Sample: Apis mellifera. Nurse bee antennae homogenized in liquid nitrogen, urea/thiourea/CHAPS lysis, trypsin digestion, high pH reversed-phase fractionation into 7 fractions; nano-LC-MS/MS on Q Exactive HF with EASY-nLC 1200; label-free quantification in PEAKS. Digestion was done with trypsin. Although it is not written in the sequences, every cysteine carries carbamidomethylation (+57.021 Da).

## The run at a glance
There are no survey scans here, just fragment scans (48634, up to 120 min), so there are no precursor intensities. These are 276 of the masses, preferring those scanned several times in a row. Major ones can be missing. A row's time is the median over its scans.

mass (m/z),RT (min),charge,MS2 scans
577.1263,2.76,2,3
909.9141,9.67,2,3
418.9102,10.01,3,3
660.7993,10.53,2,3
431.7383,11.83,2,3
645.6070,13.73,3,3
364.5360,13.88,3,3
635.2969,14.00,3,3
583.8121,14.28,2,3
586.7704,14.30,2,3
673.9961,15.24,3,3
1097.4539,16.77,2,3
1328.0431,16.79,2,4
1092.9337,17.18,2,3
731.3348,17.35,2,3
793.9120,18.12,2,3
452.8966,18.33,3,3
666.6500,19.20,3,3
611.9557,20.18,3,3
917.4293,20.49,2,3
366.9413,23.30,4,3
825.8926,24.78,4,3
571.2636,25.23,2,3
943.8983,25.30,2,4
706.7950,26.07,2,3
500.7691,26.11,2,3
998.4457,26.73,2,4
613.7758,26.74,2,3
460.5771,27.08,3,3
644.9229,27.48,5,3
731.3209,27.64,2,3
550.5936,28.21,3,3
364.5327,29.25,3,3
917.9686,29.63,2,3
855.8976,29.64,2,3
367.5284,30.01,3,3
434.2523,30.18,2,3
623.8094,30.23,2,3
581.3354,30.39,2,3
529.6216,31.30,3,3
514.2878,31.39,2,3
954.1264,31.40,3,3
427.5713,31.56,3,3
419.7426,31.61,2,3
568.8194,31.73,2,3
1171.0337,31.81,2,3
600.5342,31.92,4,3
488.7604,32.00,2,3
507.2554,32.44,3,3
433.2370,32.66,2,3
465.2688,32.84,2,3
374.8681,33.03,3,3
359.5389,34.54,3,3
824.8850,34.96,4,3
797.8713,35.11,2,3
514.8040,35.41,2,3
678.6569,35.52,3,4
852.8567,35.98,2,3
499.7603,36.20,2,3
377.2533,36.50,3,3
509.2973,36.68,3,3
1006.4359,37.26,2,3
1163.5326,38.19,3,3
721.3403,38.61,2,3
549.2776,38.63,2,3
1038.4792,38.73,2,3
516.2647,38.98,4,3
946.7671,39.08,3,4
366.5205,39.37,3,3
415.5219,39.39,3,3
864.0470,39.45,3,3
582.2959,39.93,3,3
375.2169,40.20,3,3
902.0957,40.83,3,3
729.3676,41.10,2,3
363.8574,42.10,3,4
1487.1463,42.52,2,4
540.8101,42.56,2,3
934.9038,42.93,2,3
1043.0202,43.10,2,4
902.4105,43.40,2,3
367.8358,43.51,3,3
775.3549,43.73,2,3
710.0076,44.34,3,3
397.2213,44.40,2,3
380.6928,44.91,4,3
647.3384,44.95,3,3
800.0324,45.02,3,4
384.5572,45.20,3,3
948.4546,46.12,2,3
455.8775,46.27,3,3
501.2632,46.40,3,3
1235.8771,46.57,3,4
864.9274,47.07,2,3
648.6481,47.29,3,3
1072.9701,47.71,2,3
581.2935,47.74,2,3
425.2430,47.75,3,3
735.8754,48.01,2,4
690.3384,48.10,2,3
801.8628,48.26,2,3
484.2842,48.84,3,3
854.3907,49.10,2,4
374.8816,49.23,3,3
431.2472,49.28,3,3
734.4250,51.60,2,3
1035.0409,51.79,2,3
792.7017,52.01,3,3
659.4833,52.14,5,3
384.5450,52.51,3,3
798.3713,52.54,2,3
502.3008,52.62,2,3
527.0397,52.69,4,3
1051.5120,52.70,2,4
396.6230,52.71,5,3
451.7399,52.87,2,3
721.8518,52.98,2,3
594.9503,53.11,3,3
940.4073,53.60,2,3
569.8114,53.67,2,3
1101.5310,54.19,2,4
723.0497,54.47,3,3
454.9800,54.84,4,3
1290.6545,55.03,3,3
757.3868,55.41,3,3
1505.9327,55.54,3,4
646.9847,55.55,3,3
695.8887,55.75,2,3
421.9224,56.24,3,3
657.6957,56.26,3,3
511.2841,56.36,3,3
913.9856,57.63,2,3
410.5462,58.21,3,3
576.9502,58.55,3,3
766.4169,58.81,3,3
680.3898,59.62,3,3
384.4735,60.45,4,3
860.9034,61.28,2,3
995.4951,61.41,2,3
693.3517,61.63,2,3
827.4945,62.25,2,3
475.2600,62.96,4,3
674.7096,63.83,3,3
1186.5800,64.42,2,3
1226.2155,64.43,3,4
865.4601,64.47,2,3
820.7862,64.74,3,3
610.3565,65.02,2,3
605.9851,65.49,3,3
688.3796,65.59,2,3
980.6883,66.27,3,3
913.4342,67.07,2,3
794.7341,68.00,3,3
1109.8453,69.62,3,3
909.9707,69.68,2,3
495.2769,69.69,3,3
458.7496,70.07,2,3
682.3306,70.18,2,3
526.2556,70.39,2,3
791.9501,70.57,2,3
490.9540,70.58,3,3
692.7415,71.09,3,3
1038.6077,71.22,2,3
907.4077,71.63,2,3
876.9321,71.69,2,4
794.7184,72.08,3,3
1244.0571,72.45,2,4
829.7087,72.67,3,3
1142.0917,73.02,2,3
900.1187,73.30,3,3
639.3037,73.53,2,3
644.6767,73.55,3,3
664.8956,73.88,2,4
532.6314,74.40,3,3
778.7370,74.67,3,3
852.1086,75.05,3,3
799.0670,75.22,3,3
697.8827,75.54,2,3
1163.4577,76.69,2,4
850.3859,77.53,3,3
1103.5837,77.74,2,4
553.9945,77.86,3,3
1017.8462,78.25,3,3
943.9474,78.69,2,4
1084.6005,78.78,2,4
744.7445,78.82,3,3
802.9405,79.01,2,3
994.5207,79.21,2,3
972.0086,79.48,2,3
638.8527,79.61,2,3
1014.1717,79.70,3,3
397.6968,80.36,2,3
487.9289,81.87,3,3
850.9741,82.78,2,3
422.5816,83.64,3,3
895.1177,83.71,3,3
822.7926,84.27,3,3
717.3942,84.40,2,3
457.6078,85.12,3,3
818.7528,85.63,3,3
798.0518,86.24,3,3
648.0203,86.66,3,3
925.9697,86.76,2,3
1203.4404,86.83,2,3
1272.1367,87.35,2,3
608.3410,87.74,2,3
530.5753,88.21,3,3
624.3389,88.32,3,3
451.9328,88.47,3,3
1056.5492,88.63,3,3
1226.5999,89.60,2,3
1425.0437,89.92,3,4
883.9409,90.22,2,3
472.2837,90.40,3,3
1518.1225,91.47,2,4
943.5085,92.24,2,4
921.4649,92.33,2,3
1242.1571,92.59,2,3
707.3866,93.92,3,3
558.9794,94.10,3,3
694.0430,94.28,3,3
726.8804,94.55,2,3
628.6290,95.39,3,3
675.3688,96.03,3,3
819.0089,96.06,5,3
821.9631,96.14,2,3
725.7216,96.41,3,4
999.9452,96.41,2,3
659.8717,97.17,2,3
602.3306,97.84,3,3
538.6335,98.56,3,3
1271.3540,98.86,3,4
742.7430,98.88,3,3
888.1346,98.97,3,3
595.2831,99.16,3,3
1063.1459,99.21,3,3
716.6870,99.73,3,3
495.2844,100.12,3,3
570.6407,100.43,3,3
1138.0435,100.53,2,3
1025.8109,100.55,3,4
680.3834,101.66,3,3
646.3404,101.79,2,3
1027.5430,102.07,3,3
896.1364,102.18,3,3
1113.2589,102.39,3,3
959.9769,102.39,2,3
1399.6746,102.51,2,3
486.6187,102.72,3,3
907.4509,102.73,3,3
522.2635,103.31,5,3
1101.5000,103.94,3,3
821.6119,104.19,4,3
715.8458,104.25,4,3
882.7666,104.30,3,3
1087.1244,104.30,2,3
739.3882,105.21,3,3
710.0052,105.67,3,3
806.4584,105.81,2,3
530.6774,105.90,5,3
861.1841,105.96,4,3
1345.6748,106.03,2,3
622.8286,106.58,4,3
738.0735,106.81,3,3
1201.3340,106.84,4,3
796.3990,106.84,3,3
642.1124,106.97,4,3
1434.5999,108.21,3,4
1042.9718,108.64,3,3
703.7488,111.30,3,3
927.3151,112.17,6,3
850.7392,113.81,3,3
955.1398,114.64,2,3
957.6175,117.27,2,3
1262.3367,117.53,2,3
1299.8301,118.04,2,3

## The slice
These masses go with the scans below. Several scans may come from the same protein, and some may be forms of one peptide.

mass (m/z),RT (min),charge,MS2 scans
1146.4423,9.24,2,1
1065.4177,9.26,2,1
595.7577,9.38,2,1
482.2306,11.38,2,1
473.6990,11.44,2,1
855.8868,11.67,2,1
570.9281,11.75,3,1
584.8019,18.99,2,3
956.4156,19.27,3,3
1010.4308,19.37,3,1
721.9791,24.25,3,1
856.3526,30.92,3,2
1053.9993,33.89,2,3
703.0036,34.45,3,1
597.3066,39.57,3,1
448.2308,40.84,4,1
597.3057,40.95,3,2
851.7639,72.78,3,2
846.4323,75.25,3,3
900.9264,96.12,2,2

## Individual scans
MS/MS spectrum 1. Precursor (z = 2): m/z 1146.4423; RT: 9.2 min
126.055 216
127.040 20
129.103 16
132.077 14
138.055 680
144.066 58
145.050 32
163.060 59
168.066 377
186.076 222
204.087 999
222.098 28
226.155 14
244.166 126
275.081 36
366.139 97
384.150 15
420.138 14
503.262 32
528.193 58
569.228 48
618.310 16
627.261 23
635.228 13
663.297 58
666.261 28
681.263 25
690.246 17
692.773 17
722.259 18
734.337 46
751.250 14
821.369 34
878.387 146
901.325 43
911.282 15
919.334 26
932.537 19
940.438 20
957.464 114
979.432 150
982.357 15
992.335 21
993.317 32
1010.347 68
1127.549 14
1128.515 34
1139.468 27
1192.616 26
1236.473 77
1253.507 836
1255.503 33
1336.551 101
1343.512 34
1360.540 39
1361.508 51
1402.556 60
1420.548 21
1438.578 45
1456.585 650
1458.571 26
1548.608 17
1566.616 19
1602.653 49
ID: N(HexNAc2Hex3Fuc1)CTGSACCVPK
Confidence: 0.90
Protein: Collagen alpha-1(IV) chain (LOC408552, A0A7M7R5C5)
Annotation:
244.166 y2 +PK
503.262 y4 +CV
663.297 y5 +C
734.337 y6 +A
821.369 y7 +S
878.387 y8 +G
979.432 y9 +T
1139.468 y10 +C
275.081 b2 +NC
751.250 b7
911.282 b8 +C
1010.347 b9 +V
129.103 y1-H2O
226.155 y2-H2O
992.335 b9-H2O
993.317 b9-NH3
982.357 a9
138.055 oxonium HexNAc fragment
144.066 oxonium HexNAc fragment
168.066 oxonium HexNAc-2H2O
186.076 oxonium HexNAc-H2O
204.087 oxonium HexNAc
366.139 oxonium HexHexNAc
528.193 oxonium Hex2HexNAc
627.261 Y0^2+
1253.507 Y0
1456.585 Y1
1602.653 Y1+Fuc
420.138 internal CCV

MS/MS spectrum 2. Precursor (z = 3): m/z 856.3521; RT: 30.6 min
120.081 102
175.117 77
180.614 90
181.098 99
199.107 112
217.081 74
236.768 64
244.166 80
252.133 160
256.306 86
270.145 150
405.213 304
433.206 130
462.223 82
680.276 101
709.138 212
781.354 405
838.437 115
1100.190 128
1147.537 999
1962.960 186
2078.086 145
ID: TDDSGGGYHTNYAGFDQGSYNQGR
Confidence: 0.60
Protein: Collagen alpha-1(IV) chain (LOC408552, A0A7M7R5C5), if the peptide is right
Annotation:
175.117 y1 +R
781.354 y7
217.081 b2 +TD
120.081 imm F

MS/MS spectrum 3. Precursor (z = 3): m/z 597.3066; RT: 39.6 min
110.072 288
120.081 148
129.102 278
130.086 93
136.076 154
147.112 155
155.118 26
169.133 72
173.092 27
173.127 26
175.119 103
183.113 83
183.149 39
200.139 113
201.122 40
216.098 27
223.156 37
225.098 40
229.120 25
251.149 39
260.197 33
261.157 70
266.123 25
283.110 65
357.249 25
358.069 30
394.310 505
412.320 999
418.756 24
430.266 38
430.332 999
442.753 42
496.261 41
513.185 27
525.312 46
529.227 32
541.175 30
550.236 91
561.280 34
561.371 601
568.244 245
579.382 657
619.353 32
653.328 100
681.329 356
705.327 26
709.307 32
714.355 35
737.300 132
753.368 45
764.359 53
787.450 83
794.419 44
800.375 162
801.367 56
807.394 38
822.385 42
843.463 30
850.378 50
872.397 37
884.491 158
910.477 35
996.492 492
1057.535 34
ID: HSQSQLLPVCDAGHIK
Confidence: 0.99
Protein: Collagen alpha-1(IV) chain (LOC408552, A0A7M7R5C5)
Annotation:
147.112 y1 +K
260.197 y2 +I
525.312 y5 +AGH
800.375 y7 +CD
996.492 y9 +PV
225.098 b2 +HS
568.244 b5 +QSQ
681.329 b6 +L
794.419 b7 +L
129.102 y1-H2O
130.086 y1-NH3
550.236 b5-H2O
266.123 internal AGH
110.072 imm H

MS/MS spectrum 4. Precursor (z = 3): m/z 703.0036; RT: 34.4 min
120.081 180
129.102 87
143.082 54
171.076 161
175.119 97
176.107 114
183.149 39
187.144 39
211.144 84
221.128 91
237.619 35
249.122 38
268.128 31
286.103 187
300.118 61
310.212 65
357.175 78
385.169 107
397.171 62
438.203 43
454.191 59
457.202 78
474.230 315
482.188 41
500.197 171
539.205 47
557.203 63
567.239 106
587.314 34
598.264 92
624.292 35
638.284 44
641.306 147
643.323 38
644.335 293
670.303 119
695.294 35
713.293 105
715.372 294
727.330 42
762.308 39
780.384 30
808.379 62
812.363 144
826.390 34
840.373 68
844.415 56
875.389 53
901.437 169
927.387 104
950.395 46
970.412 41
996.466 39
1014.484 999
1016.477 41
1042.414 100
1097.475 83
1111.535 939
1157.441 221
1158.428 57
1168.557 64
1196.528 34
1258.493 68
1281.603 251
ID: GVP(ox)GDVDGIP(ox)GPP(ox)GEAGLP(ox)GER
Confidence: 0.65
Protein: Collagen alpha-1(IV) chain (LOC408552, A0A7M7R5C5), if the peptide is right
Annotation:
175.119 y1 +R
474.230 y4 +P(ox)GE
237.619 y4^2+
587.314 y5 +L
644.335 y6 +G
715.372 y7 +A
844.415 y8 +E
901.437 y9 +G
1014.484 y10 +P(ox)
1111.535 y11 +P
1168.557 y12 +G
1281.603 y13 +P(ox)
641.306 y13^2+
826.390 b9
996.466 b11 +P(ox)G
457.202 y4-NH3
1016.477 y21-H2O^2+
695.294 b8-H2O
808.379 b9-H2O
129.102 a2
143.082 internal P(ox)G-CO
171.076 internal P(ox)G
268.128 internal P(ox)GP
286.103 internal P(ox)GD
300.118 internal P(ox)GE
385.169 internal VP(ox)GD
397.171 internal PP(ox)GE
500.197 internal P(ox)GDVD
567.239 internal P(ox)GPP(ox)GE

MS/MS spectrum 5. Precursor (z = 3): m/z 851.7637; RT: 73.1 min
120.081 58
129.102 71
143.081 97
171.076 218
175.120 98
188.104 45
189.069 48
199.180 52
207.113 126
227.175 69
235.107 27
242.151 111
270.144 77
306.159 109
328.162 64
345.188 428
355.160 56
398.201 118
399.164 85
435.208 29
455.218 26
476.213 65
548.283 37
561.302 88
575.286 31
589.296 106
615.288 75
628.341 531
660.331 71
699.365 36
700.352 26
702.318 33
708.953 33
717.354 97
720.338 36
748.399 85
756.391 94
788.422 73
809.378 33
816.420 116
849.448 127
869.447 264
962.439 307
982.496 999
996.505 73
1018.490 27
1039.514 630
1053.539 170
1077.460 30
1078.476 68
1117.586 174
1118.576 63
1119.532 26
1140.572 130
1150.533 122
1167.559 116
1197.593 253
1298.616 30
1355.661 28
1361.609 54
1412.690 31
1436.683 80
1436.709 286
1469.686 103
ID: MGIP(ox)GFTGIAGVP(ox)GVQGP(ox)P(ox)GAP(ox)GIP(ox)GR
Confidence: 0.75
Protein: Collagen alpha-1(IV) chain (LOC408552, A0A7M7R5C5), if the peptide is right
Annotation:
175.120 y1 +R
345.188 y3 +P(ox)G
628.341 y6 +P(ox)GI
756.391 y8 +GA
869.447 y9 +P(ox)
982.496 y10 +P(ox)
1039.514 y11 +G
1167.559 y12 +Q
1436.709 y15 +P(ox)GV
189.069 b2 +MG
720.338 b7
1018.490 b11
328.162 y3-NH3
306.159 y6-NH3^2+
1150.533 y12-NH3
702.318 b7-H2O
143.081 internal P(ox)G-CO
171.076 internal P(ox)G
242.151 internal GIA
270.144 internal GVP(ox)
355.160 internal P(ox)P(ox)GA
398.201 internal P(ox)GVQ
476.213 internal P(ox)GFTG
589.296 internal P(ox)GFTGI
120.081 imm F

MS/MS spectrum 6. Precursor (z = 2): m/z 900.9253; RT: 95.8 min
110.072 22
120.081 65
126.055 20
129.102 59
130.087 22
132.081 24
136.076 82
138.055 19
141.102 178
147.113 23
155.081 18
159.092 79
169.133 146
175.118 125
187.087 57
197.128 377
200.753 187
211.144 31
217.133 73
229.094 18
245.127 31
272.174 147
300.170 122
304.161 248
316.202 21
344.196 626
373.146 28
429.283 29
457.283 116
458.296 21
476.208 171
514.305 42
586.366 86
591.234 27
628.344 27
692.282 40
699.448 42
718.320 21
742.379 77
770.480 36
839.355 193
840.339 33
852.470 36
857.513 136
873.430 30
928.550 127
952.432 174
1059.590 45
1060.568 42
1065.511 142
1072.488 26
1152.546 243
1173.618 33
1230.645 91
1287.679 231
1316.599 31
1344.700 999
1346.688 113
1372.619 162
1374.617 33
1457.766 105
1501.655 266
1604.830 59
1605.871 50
ID: LWEGYSLLFTDGDER
Confidence: 0.99
Protein: Collagen alpha-1(IV) chain (LOC408552, A0A7M7R5C5)
Annotation:
175.118 y1 +R
304.161 y2 +E
476.208 y4 +GD
591.234 y5 +D
692.282 y6 +T
839.355 y7 +F
952.432 y8 +L
1065.511 y9 +L
1152.546 y10 +S
1372.619 y12 +GY
300.170 b2 +LW
718.320 b6-H2O
272.174 a2
373.146 internal WEG
120.081 imm F
136.076 imm Y
159.092 imm W

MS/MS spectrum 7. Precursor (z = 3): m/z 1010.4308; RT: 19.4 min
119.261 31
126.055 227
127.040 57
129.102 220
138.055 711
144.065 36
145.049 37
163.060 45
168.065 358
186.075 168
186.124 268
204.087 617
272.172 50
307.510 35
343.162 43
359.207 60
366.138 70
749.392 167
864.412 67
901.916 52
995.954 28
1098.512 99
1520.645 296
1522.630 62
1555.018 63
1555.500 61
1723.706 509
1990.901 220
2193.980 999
ID: GDIGKPNNTDDDYNISPR with an N-glycan of about 1038 Da, composition not settled
Confidence: 0.90
Protein: Collagen alpha-1(IV) chain (LOC408552, A0A7M7R5C5)
Annotation:
272.172 y2 +PR
359.207 y3 +S
749.392 y6 +YNI
864.412 y7 +D
1520.645 y13
343.162 b4
138.055 oxonium HexNAc fragment
144.065 oxonium HexNAc fragment
168.065 oxonium HexNAc-2H2O
186.075 oxonium HexNAc-H2O
204.087 oxonium HexNAc
366.138 oxonium HexHexNAc
995.954 Y0^2+
1990.901 Y0
2193.980 Y1
186.124 internal GK

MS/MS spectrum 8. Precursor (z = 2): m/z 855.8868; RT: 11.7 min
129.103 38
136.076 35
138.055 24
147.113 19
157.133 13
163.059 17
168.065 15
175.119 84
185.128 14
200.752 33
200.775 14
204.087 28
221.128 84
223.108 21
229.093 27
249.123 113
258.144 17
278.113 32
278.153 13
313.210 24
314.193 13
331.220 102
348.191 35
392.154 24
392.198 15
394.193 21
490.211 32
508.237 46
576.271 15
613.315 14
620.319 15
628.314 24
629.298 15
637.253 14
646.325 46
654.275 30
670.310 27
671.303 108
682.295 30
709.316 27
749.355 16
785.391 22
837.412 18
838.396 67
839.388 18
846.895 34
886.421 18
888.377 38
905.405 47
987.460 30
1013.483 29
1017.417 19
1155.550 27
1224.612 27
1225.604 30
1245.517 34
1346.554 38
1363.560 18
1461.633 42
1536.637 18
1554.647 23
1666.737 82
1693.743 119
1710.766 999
ID: TFVTNNEGSDEADRR
Confidence: 0.90
Protein: Collagen alpha-1(IV) chain (LOC408552, A0A7M7R5C5)
Annotation:
175.119 y1 +R
331.220 y2 +R
646.325 y5 +EAD
905.405 y8 +GSD
682.295 y12^2+
249.123 b2 +TF
348.191 b3 +V
313.210 y2-H2O
314.193 y2-NH3
628.314 y5-H2O
629.298 y5-NH3
888.377 y8-NH3
1017.417 y9-NH3
1245.517 y11-NH3
1346.554 y12-NH3
221.128 a2
1710.766 parent

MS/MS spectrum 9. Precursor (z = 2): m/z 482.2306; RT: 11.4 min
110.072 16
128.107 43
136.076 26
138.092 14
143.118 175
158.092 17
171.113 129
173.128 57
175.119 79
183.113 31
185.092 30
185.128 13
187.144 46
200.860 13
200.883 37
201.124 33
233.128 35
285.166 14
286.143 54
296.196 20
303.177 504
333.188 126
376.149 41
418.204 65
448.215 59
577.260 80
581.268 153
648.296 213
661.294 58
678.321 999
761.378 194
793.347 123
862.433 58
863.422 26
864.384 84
ID: VADPYDQR
Confidence: 0.99
Protein: Collagen alpha-1(IV) chain (LOC408552, A0A7M7R5C5)
Annotation:
175.119 y1 +R
303.177 y2 +Q
418.204 y3 +D
581.268 y4 +Y
678.321 y5 +P
793.347 y6 +D
864.384 y7 +A
171.113 b2 +VA
286.143 b3 +D
158.092 y1-NH3
285.166 y2-H2O
143.118 a2
376.149 internal DPY
136.076 imm Y

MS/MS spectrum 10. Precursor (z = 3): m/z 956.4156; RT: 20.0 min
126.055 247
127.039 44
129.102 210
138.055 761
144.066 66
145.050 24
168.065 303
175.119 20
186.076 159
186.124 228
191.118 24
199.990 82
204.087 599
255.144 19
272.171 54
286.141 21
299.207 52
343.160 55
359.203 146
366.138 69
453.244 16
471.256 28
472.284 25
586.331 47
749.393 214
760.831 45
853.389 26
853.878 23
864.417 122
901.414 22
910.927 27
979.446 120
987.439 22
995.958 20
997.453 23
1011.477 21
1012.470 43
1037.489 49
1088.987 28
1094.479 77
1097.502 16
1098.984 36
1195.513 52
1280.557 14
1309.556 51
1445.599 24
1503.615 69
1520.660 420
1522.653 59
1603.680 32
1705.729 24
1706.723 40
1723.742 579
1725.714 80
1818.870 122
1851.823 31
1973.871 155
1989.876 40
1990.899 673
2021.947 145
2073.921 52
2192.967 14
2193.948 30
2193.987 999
ID: GDIGKPNNTDDDYNISPR carrying about 876 Da of N-glycan of unsettled composition
Confidence: 0.90
Protein: Collagen alpha-1(IV) chain (LOC408552, A0A7M7R5C5)
Annotation:
175.119 y1 +R
272.171 y2 +P
359.203 y3 +S
472.284 y4 +I
586.331 y5 +N
749.393 y6 +Y
864.417 y7 +D
979.446 y8 +D
1094.479 y9 +D
1195.513 y10 +T
1309.556 y11 +N
1520.660 y13 +PN
760.831 y13^2+
853.389 y15^2+ +GK
1818.870 y16 +I
286.141 b3 +GDI
343.160 b4 +G
471.256 b5 +K
1012.470 b10
255.144 y2-NH3
1503.615 y13-NH3
901.414 y16-NH3^2+
453.244 b5-H2O
138.055 oxonium HexNAc fragment
144.066 oxonium HexNAc fragment
168.065 oxonium HexNAc-2H2O
186.076 oxonium HexNAc-H2O
204.087 oxonium HexNAc
366.138 oxonium HexHexNAc
995.958 Y0^2+
1097.502 Y1^2+
1990.899 Y0
2193.987 Y1
186.124 internal GK
299.207 internal IGK

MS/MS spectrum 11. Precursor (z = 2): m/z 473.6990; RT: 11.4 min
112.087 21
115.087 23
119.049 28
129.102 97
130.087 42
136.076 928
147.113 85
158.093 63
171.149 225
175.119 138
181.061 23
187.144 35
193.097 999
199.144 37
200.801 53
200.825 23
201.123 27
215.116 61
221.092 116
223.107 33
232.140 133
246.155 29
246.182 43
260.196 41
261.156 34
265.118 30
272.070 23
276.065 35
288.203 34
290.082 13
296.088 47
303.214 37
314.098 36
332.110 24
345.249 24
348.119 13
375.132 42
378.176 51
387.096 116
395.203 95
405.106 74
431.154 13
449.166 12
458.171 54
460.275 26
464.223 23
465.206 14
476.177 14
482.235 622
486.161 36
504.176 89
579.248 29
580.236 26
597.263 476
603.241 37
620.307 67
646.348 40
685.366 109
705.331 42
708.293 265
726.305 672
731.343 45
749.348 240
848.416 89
ID: GYEDSYGR
Confidence: 0.99
Protein: Collagen alpha-1(IV) chain (LOC408552, A0A7M7R5C5)
Annotation:
175.119 y1 +R
232.140 y2 +G
395.203 y3 +Y
482.235 y4 +S
597.263 y5 +D
726.305 y6 +E
221.092 b2 +GY
158.093 y1-NH3
215.116 y2-NH3
378.176 y3-NH3
464.223 y4-H2O
465.206 y4-NH3
579.248 y5-H2O
580.236 y5-NH3
708.293 y6-H2O
193.097 a2
314.098 internal EDS-H2O
332.110 internal EDS
112.087 imm R-NH3
136.076 imm Y

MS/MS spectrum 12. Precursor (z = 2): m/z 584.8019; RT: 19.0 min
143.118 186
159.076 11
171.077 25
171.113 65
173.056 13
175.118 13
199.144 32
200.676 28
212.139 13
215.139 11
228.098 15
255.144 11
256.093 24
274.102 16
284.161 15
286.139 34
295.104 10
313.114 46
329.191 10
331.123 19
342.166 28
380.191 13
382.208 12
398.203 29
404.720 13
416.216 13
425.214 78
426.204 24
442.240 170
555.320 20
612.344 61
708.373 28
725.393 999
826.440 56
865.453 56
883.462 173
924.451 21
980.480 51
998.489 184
ID: GLDGTP(ox)GLP(ox)GPR
Confidence: 0.75
Protein: Collagen alpha-1(IV) chain (LOC408552, A0A7M7R5C5), if the peptide is right
Annotation:
175.118 y1 +R
329.191 y3 +GP
442.240 y4 +P(ox)
555.320 y5 +L
612.344 y6 +G
725.393 y7 +P(ox)
826.440 y8 +T
883.462 y9 +G
998.489 y10 +D
171.113 b2 +GL
286.139 b3 +D
255.144 y2-NH3
425.214 y4-NH3
708.373 y7-NH3
404.720 y8-H2O^2+
865.453 y9-H2O
980.480 y10-H2O
143.118 a2
159.076 internal GT
171.077 internal P(ox)G
173.056 internal DG
256.093 internal DGT-H2O
274.102 internal DGT
284.161 internal P(ox)GL

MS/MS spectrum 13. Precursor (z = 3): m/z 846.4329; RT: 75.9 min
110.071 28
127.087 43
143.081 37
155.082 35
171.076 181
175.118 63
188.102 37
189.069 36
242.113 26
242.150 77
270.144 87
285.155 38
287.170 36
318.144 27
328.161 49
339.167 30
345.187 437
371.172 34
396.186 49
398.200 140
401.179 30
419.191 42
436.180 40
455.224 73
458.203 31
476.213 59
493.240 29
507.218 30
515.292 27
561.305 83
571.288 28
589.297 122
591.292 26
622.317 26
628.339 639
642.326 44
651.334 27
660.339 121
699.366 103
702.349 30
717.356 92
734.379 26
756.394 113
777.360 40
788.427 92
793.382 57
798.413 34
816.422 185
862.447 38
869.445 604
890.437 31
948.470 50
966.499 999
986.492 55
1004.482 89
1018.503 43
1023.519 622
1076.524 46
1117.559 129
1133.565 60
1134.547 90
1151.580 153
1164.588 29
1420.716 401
ID: MGIP(ox)GFTGIAGVP(ox)GVQGPP(ox)GAP(ox)GIP(ox)GR
Confidence: 0.60
Protein: Collagen alpha-1(IV) chain (LOC408552, A0A7M7R5C5), if the peptide is right
Annotation:
175.118 y1 +R
345.187 y3 +P(ox)G
515.292 y5 +GI
628.339 y6 +P(ox)
756.394 y8 +GA
869.445 y9 +P(ox)
966.499 y10 +P
1023.519 y11 +G
1151.580 y12 +Q
1420.716 y15 +P(ox)GV
189.069 b2 +MG
777.360 b8
890.437 b9 +I
1018.503 b11 +AG
1117.559 b12 +V
328.161 y3-NH3
1134.547 y12-NH3
702.349 y15-NH3^2+
862.447 a9
127.087 internal GP-CO
143.081 internal P(ox)G-CO
155.082 internal GP
171.076 internal P(ox)G
242.113 internal P(ox)GA
242.150 internal GIA
270.144 internal GVP(ox)
285.155 internal GVQ
318.144 internal P(ox)GF
339.167 internal PP(ox)GA
396.186 internal QGPP(ox)
398.200 internal P(ox)GVQ
419.191 internal P(ox)GFT
455.224 internal P(ox)GVQG
476.213 internal P(ox)GFTG
589.297 internal P(ox)GFTGI

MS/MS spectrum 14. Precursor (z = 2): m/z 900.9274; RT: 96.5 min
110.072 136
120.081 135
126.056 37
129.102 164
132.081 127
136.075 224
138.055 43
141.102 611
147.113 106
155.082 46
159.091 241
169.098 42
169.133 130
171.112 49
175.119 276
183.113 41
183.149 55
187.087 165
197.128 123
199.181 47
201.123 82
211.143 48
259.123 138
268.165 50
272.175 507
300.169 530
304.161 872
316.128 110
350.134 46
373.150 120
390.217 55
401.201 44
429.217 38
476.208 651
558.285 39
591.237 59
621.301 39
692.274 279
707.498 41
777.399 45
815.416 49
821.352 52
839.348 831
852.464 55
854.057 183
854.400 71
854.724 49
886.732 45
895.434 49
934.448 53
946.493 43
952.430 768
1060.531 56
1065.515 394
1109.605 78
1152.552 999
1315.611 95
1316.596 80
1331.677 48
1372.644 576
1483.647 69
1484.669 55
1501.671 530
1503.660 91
Same precursor as scan 6. The peaks in common include that scan's y4, y5, y6, y7, y8, y9, y10 and y12.
ID: LWEGYSLLFTDGDER
Confidence: 0.99
Protein: Collagen alpha-1(IV) chain (LOC408552, A0A7M7R5C5)
Annotation:
175.119 y1 +R
304.161 y2 +E
476.208 y4 +GD
591.237 y5 +D
692.274 y6 +T
839.348 y7 +F
952.430 y8 +L
1065.515 y9 +L
1152.552 y10 +S
1315.611 y11 +Y
1372.644 y12 +G
1501.671 y13 +E
300.169 b2 +LW
429.217 b3 +E
821.352 y7-H2O
1483.647 y13-H2O
1484.669 y13-NH3
272.175 a2
183.113 internal SL-H2O
201.123 internal SL
316.128 internal WE
350.134 internal EGY
373.150 internal WEG
120.081 imm F
136.075 imm Y
159.091 imm W

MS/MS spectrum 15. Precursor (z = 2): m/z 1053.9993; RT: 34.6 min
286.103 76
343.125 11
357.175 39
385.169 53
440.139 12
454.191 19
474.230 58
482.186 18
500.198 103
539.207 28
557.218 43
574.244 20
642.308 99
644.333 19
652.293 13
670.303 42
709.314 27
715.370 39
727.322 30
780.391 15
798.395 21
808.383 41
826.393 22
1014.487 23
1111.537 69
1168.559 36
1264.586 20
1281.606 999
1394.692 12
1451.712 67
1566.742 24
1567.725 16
ID: GVP(ox)GDVDGIP(ox)GPP(ox)GEAGLP(ox)GER
Confidence: 0.35
Protein: Collagen alpha-1(IV) chain (LOC408552, A0A7M7R5C5), if the peptide is right
Annotation:
474.230 y4
644.333 y6 +GL
715.370 y7 +A
1014.487 y10 +P(ox)GE
1111.537 y11 +P
1168.559 y12 +G
1281.606 y13 +P(ox)
1394.692 y14 +I
1451.712 y15 +G
1566.742 y16 +D
826.393 b9
1264.586 y13-NH3
808.383 b9-H2O
798.395 a9
286.103 internal P(ox)GD
385.169 internal VP(ox)GD
500.198 internal P(ox)GDVD
557.218 internal P(ox)GDVDG

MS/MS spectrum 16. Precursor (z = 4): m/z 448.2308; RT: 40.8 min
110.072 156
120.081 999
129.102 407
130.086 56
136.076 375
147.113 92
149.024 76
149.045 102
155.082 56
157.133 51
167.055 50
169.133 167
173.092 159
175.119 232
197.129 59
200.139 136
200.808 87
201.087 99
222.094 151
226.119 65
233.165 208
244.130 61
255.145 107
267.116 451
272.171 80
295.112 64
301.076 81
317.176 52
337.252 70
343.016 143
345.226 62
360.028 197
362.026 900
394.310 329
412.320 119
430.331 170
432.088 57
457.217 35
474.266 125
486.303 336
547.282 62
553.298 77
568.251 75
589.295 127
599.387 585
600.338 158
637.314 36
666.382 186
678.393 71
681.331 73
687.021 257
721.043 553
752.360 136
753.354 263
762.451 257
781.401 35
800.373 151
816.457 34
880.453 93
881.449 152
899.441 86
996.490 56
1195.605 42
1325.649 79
The same neutral mass as scan 3, at another charge. The peaks in common include scan 3's b5, b6, y1, y7 and y9.
ID: HSQSQLLPVCDAGHIK
Confidence: 0.90
Protein: Collagen alpha-1(IV) chain (LOC408552, A0A7M7R5C5)
Annotation:
147.113 y1 +K
800.373 y7
899.441 y8 +V
996.490 y9 +P
568.251 b5
681.331 b6 +L
129.102 y1-H2O
130.086 y1-NH3
110.072 imm H
Probable second peptide in the scan: FLAEEADKKYDEVAR (4+, m/z 446.73): y1 175.119, y3 345.226, y4 474.266, y5 589.295, y6 752.360, y7 880.453, b10 1195.605

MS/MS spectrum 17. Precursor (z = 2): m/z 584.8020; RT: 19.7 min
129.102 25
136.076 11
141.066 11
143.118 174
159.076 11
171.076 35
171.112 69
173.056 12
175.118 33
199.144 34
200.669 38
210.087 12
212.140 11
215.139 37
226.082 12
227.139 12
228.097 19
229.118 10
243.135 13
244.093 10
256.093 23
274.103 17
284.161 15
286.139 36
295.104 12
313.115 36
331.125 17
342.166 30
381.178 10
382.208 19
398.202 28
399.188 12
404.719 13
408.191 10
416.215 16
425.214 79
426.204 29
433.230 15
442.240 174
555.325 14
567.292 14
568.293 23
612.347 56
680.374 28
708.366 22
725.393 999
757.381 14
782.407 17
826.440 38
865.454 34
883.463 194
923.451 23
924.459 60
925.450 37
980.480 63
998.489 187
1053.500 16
ID: GLDGTP(ox)GLP(ox)GPR
Confidence: 0.70
Protein: Collagen alpha-1(IV) chain (LOC408552, A0A7M7R5C5), if the peptide is right
Annotation:
175.118 y1 +R
442.240 y4 +P(ox)GP
555.325 y5 +L
612.347 y6 +G
725.393 y7 +P(ox)
826.440 y8 +T
883.463 y9 +G
998.489 y10 +D
171.112 b2 +GL
286.139 b3 +D
425.214 y4-NH3
708.366 y7-NH3
404.719 y8-H2O^2+
865.454 y9-H2O
433.230 y9-H2O^2+
980.480 y10-H2O
143.118 a2
141.066 internal GT-H2O
159.076 internal GT
171.076 internal P(ox)G
173.056 internal DG
199.144 internal LP(ox)-CO
227.139 internal LP(ox)
229.118 internal LD
256.093 internal DGT-H2O
274.103 internal DGT
284.161 internal P(ox)GL

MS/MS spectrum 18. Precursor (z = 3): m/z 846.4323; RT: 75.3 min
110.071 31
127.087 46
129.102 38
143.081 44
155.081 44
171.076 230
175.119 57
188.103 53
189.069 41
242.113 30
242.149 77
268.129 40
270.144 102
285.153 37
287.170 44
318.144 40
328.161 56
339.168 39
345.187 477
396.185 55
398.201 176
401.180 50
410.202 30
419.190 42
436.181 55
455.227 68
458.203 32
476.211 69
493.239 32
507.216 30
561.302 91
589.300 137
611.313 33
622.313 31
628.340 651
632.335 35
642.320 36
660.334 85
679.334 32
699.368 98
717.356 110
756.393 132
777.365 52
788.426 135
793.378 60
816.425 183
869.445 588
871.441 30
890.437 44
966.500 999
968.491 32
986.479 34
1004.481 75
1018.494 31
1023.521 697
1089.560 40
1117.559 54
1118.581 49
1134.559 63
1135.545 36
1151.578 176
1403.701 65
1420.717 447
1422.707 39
ID: MGIP(ox)GFTGIAGVP(ox)GVQGPP(ox)GAP(ox)GIP(ox)GR
Confidence: 0.60
Protein: Collagen alpha-1(IV) chain (LOC408552, A0A7M7R5C5), if the peptide is right
Annotation:
175.119 y1 +R
345.187 y3 +P(ox)G
628.340 y6 +P(ox)GI
699.368 y7 +A
756.393 y8 +G
869.445 y9 +P(ox)
966.500 y10 +P
1023.521 y11 +G
1151.578 y12 +Q
1420.717 y15 +P(ox)GV
1118.581 y24^2+
189.069 b2 +MG
777.365 b8
890.437 b9 +I
1018.494 b11 +AG
1117.559 b12 +V
328.161 y3-NH3
611.313 y6-NH3
1134.559 y12-NH3
1403.701 y15-NH3
127.087 internal GP-CO
143.081 internal P(ox)G-CO
155.081 internal GP
171.076 internal P(ox)G
242.113 internal P(ox)GA
242.149 internal GIA
268.129 internal GPP(ox)
270.144 internal GVP(ox)
285.153 internal GVQ
318.144 internal P(ox)GF
339.168 internal PP(ox)GA
396.185 internal QGPP(ox)
398.201 internal P(ox)GVQ
419.190 internal P(ox)GFT
455.227 internal P(ox)GVQG
476.211 internal P(ox)GFTG
589.300 internal P(ox)GFTGI

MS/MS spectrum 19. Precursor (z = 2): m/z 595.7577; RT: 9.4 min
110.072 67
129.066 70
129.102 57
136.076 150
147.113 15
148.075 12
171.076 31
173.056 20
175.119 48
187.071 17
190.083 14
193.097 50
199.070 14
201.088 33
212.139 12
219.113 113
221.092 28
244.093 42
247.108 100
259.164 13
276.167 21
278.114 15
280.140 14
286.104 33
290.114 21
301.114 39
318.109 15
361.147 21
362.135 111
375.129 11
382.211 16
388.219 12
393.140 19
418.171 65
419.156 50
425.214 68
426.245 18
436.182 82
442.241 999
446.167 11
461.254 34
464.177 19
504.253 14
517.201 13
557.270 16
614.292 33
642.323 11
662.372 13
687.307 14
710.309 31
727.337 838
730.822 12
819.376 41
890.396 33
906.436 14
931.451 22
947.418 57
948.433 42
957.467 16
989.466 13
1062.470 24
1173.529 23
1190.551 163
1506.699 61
ID: GADGYP(ox)GDP(ox)GPR
Confidence: 0.70
Protein: Collagen alpha-1(IV) chain (LOC408552, A0A7M7R5C5), if the peptide is right
Annotation:
175.119 y1 +R
442.241 y4 +P(ox)GP
557.270 y5 +D
614.292 y6 +G
727.337 y7 +P(ox)
890.396 y8 +Y
947.418 y9 +G
129.066 b2 +GA
244.093 b3 +D
301.114 b4 +G
464.177 b5 +Y
425.214 y4-NH3
710.309 y7-NH3
446.167 b5-H2O
436.182 a5
171.076 internal P(ox)G
173.056 internal DG
187.071 internal AD
193.097 internal GY-CO
221.092 internal GY
286.104 internal P(ox)GD
136.076 imm Y

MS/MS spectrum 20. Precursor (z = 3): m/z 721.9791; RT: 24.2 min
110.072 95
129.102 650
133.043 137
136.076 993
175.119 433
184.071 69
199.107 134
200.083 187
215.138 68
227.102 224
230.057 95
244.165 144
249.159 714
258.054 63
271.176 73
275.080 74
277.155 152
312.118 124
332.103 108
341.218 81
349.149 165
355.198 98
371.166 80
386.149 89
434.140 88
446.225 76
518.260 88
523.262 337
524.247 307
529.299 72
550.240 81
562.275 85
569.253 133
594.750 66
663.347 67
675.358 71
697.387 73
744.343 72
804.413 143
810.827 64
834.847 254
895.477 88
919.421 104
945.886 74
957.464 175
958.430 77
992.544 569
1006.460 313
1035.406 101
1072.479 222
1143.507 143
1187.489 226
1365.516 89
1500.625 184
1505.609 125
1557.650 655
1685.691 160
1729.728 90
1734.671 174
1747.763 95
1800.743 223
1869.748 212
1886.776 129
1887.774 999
ID: YLSN(deam)QGPTDDDRYDYGQR
Confidence: 0.80
Next best: YLSNQ(deam)GPTDDDRYDYGQR, probability 0.05
Too few site-determining ions to place the modification firmly.
Protein: Collagen alpha-1(IV) chain (LOC408552, A0A7M7R5C5)
Annotation, taking the likeliest candidate:
175.119 y1 +R
523.262 y4 +YGQ
957.464 y7 +RYD
1072.479 y8 +D
1187.489 y9 +D
1500.625 y12 +PTD
1557.650 y13 +G
1685.691 y14 +Q
1800.743 y15 +N(deam)
1887.774 y16 +S
277.155 b2 +YL
834.847 y14-NH3^2+
1869.748 y16-H2O
249.159 a2
199.107 internal PT
349.149 internal YGQ
136.076 imm Y

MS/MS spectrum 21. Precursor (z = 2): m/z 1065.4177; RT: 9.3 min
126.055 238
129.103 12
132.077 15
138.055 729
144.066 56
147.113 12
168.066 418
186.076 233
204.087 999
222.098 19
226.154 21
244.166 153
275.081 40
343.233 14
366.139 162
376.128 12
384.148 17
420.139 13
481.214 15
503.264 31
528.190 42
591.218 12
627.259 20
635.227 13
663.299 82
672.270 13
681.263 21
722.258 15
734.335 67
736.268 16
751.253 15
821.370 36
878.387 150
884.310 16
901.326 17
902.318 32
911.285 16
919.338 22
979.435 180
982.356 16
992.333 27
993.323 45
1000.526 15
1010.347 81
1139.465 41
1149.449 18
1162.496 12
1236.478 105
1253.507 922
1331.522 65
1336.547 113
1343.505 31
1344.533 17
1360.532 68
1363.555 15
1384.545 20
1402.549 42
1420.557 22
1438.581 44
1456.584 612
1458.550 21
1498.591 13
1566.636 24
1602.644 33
ID: N(HexNAc2Hex2Fuc1)CTGSACCVPK
Confidence: 0.90
Protein: Collagen alpha-1(IV) chain (LOC408552, A0A7M7R5C5)
Annotation:
147.113 y1 +K
244.166 y2 +P
343.233 y3 +V
503.264 y4 +C
663.299 y5 +C
734.335 y6 +A
821.370 y7 +S
878.387 y8 +G
979.435 y9 +T
1139.465 y10 +C
275.081 b2 +NC
376.128 b3 +T
591.218 b6 +GSA
751.253 b7 +C
911.285 b8 +C
1010.347 b9 +V
129.103 y1-H2O
226.154 y2-H2O
481.214 y9-H2O^2+
992.333 b9-H2O
993.323 b9-NH3
982.356 a9
138.055 oxonium HexNAc fragment
144.066 oxonium HexNAc fragment
168.066 oxonium HexNAc-2H2O
186.076 oxonium HexNAc-H2O
204.087 oxonium HexNAc
366.139 oxonium HexHexNAc
528.190 oxonium Hex2HexNAc
627.259 Y0^2+
1253.507 Y0
1456.584 Y1
1602.644 Y1+Fuc
420.139 internal CCV

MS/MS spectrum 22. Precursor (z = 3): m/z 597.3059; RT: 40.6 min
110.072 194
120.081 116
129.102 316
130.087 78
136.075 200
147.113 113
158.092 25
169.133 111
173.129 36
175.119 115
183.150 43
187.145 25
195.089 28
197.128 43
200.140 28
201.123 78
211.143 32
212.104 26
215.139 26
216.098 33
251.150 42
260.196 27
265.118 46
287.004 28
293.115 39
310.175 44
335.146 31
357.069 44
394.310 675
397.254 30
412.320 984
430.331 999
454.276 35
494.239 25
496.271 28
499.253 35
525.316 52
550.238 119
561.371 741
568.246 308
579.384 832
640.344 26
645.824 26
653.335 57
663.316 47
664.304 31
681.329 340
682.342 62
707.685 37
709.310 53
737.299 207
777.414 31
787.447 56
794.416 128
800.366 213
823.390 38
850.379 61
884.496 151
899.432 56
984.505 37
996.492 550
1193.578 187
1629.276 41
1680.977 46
Same neutral mass as scan 16, at another charge and at about the same time. Shared peaks include that scan's b5, b6, y1, y7, y8 and y9.
ID: HSQSQLLPVCDAGHIK
Confidence: 0.99
Protein: Collagen alpha-1(IV) chain (LOC408552, A0A7M7R5C5)
Annotation:
147.113 y1 +K
260.196 y2 +I
397.254 y3 +H
454.276 y4 +G
525.316 y5 +A
640.344 y6 +D
800.366 y7 +C
899.432 y8 +V
996.492 y9 +P
568.246 b5
681.329 b6 +L
794.416 b7 +L
129.102 y1-H2O
130.087 y1-NH3
335.146 b3-H2O
550.238 b5-H2O
663.316 b6-H2O
664.304 b6-NH3
653.335 a6
110.072 imm H

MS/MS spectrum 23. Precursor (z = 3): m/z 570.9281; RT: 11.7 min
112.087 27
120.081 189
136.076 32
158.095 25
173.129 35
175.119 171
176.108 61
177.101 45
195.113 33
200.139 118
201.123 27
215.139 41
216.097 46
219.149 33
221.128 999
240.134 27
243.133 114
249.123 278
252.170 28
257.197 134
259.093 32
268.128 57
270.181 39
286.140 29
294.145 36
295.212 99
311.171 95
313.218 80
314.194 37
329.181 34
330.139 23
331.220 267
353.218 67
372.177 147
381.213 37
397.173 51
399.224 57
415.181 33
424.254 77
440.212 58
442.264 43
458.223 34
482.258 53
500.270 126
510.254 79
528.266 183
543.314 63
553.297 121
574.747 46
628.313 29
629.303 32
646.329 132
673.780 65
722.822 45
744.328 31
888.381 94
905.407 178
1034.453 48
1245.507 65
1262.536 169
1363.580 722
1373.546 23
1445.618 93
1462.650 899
Same neutral mass as scan 8, at another charge and at about the same time. Shared peaks include scan 8's b2, y1, y2, y5 and y8.
ID: TFVTNNEGSDEADRR
Confidence: 0.99
Protein: Collagen alpha-1(IV) chain (LOC408552, A0A7M7R5C5)
Annotation:
175.119 y1 +R
331.220 y2 +R
646.329 y5 +EAD
905.407 y8 +GSD
1034.453 y9 +E
574.747 y10^2+ +N
1262.536 y11 +N
1363.580 y12 +T
1462.650 y13 +V
249.123 b2 +TF
314.194 y2-NH3
628.313 y5-H2O
629.303 y5-NH3
744.328 y6-NH3
372.177 y6-H2O^2+
888.381 y8-NH3
1245.507 y11-NH3
673.780 y12-NH3^2+
1445.618 y13-NH3
722.822 y13-H2O^2+
221.128 a2
173.129 internal VT-CO
201.123 internal VT
216.097 internal TN
330.139 internal TNN
112.087 imm R-NH3
120.081 imm F

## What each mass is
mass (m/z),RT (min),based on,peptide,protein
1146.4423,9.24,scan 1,N(HexNAc2Hex3Fuc1)CTGSACCVPK,Collagen alpha-1(IV) chain (A0A7M7R5C5)
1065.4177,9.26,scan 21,N(HexNAc2Hex2Fuc1)CTGSACCVPK,Collagen alpha-1(IV) chain (A0A7M7R5C5)
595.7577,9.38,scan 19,GADGYP(ox)GDP(ox)GPR (uncertain),"Collagen alpha-1(IV) chain (A0A7M7R5C5), if the peptide is right"
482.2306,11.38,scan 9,VADPYDQR,Collagen alpha-1(IV) chain (A0A7M7R5C5)
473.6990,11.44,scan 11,GYEDSYGR,Collagen alpha-1(IV) chain (A0A7M7R5C5)
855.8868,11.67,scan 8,TFVTNNEGSDEADRR,Collagen alpha-1(IV) chain (A0A7M7R5C5)
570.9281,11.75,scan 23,TFVTNNEGSDEADRR,Collagen alpha-1(IV) chain (A0A7M7R5C5)
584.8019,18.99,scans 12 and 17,GLDGTP(ox)GLP(ox)GPR (uncertain),"Collagen alpha-1(IV) chain (A0A7M7R5C5), if the peptide is right"
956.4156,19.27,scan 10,GDIGKPNNTDDDYNISPR plus an N-glycan near 876 Da; its composition is open,Collagen alpha-1(IV) chain (A0A7M7R5C5)
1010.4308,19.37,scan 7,GDIGKPNNTDDDYNISPR carrying about 1038 Da of N-glycan of unsettled composition,Collagen alpha-1(IV) chain (A0A7M7R5C5)
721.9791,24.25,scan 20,YLSN(deam)QGPTDDDRYDYGQR (site uncertain),Collagen alpha-1(IV) chain (A0A7M7R5C5)
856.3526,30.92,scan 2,TDDSGGGYHTNYAGFDQGSYNQGR (uncertain),"Collagen alpha-1(IV) chain (A0A7M7R5C5), if the peptide is right"
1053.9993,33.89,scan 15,GVP(ox)GDVDGIP(ox)GPP(ox)GEAGLP(ox)GER (only a guess),"Collagen alpha-1(IV) chain (A0A7M7R5C5), if the peptide is right"
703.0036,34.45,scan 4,GVP(ox)GDVDGIP(ox)GPP(ox)GEAGLP(ox)GER (uncertain),"Collagen alpha-1(IV) chain (A0A7M7R5C5), if the peptide is right"
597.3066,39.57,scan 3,HSQSQLLPVCDAGHIK,Collagen alpha-1(IV) chain (A0A7M7R5C5)
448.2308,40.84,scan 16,HSQSQLLPVCDAGHIK,Collagen alpha-1(IV) chain (A0A7M7R5C5)
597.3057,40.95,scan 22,HSQSQLLPVCDAGHIK,Collagen alpha-1(IV) chain (A0A7M7R5C5)
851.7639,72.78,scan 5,MGIP(ox)GFTGIAGVP(ox)GVQGP(ox)P(ox)GAP(ox)GIP(ox)GR (uncertain),"Collagen alpha-1(IV) chain (A0A7M7R5C5), if the peptide is right"
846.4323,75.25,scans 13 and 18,MGIP(ox)GFTGIAGVP(ox)GVQGPP(ox)GAP(ox)GIP(ox)GR (uncertain),"Collagen alpha-1(IV) chain (A0A7M7R5C5), if the peptide is right"
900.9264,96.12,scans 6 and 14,LWEGYSLLFTDGDER,Collagen alpha-1(IV) chain (A0A7M7R5C5)

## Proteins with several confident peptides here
- Scans 1, 3, 6, 7, 8, 9, 10, 11, 14, 16, 20, 21, 22 and 23: 8 peptides of Collagen alpha-1(IV) chain (LOC408552, A0A7M7R5C5). These scans cover residues 41-58, 61-93, 138-145, 171-178, 214-224 and 1712-1742 of its 1929 residues. Scans 2, 4, 5, 12, 13, 15, 17, 18 and 19 may belong here too.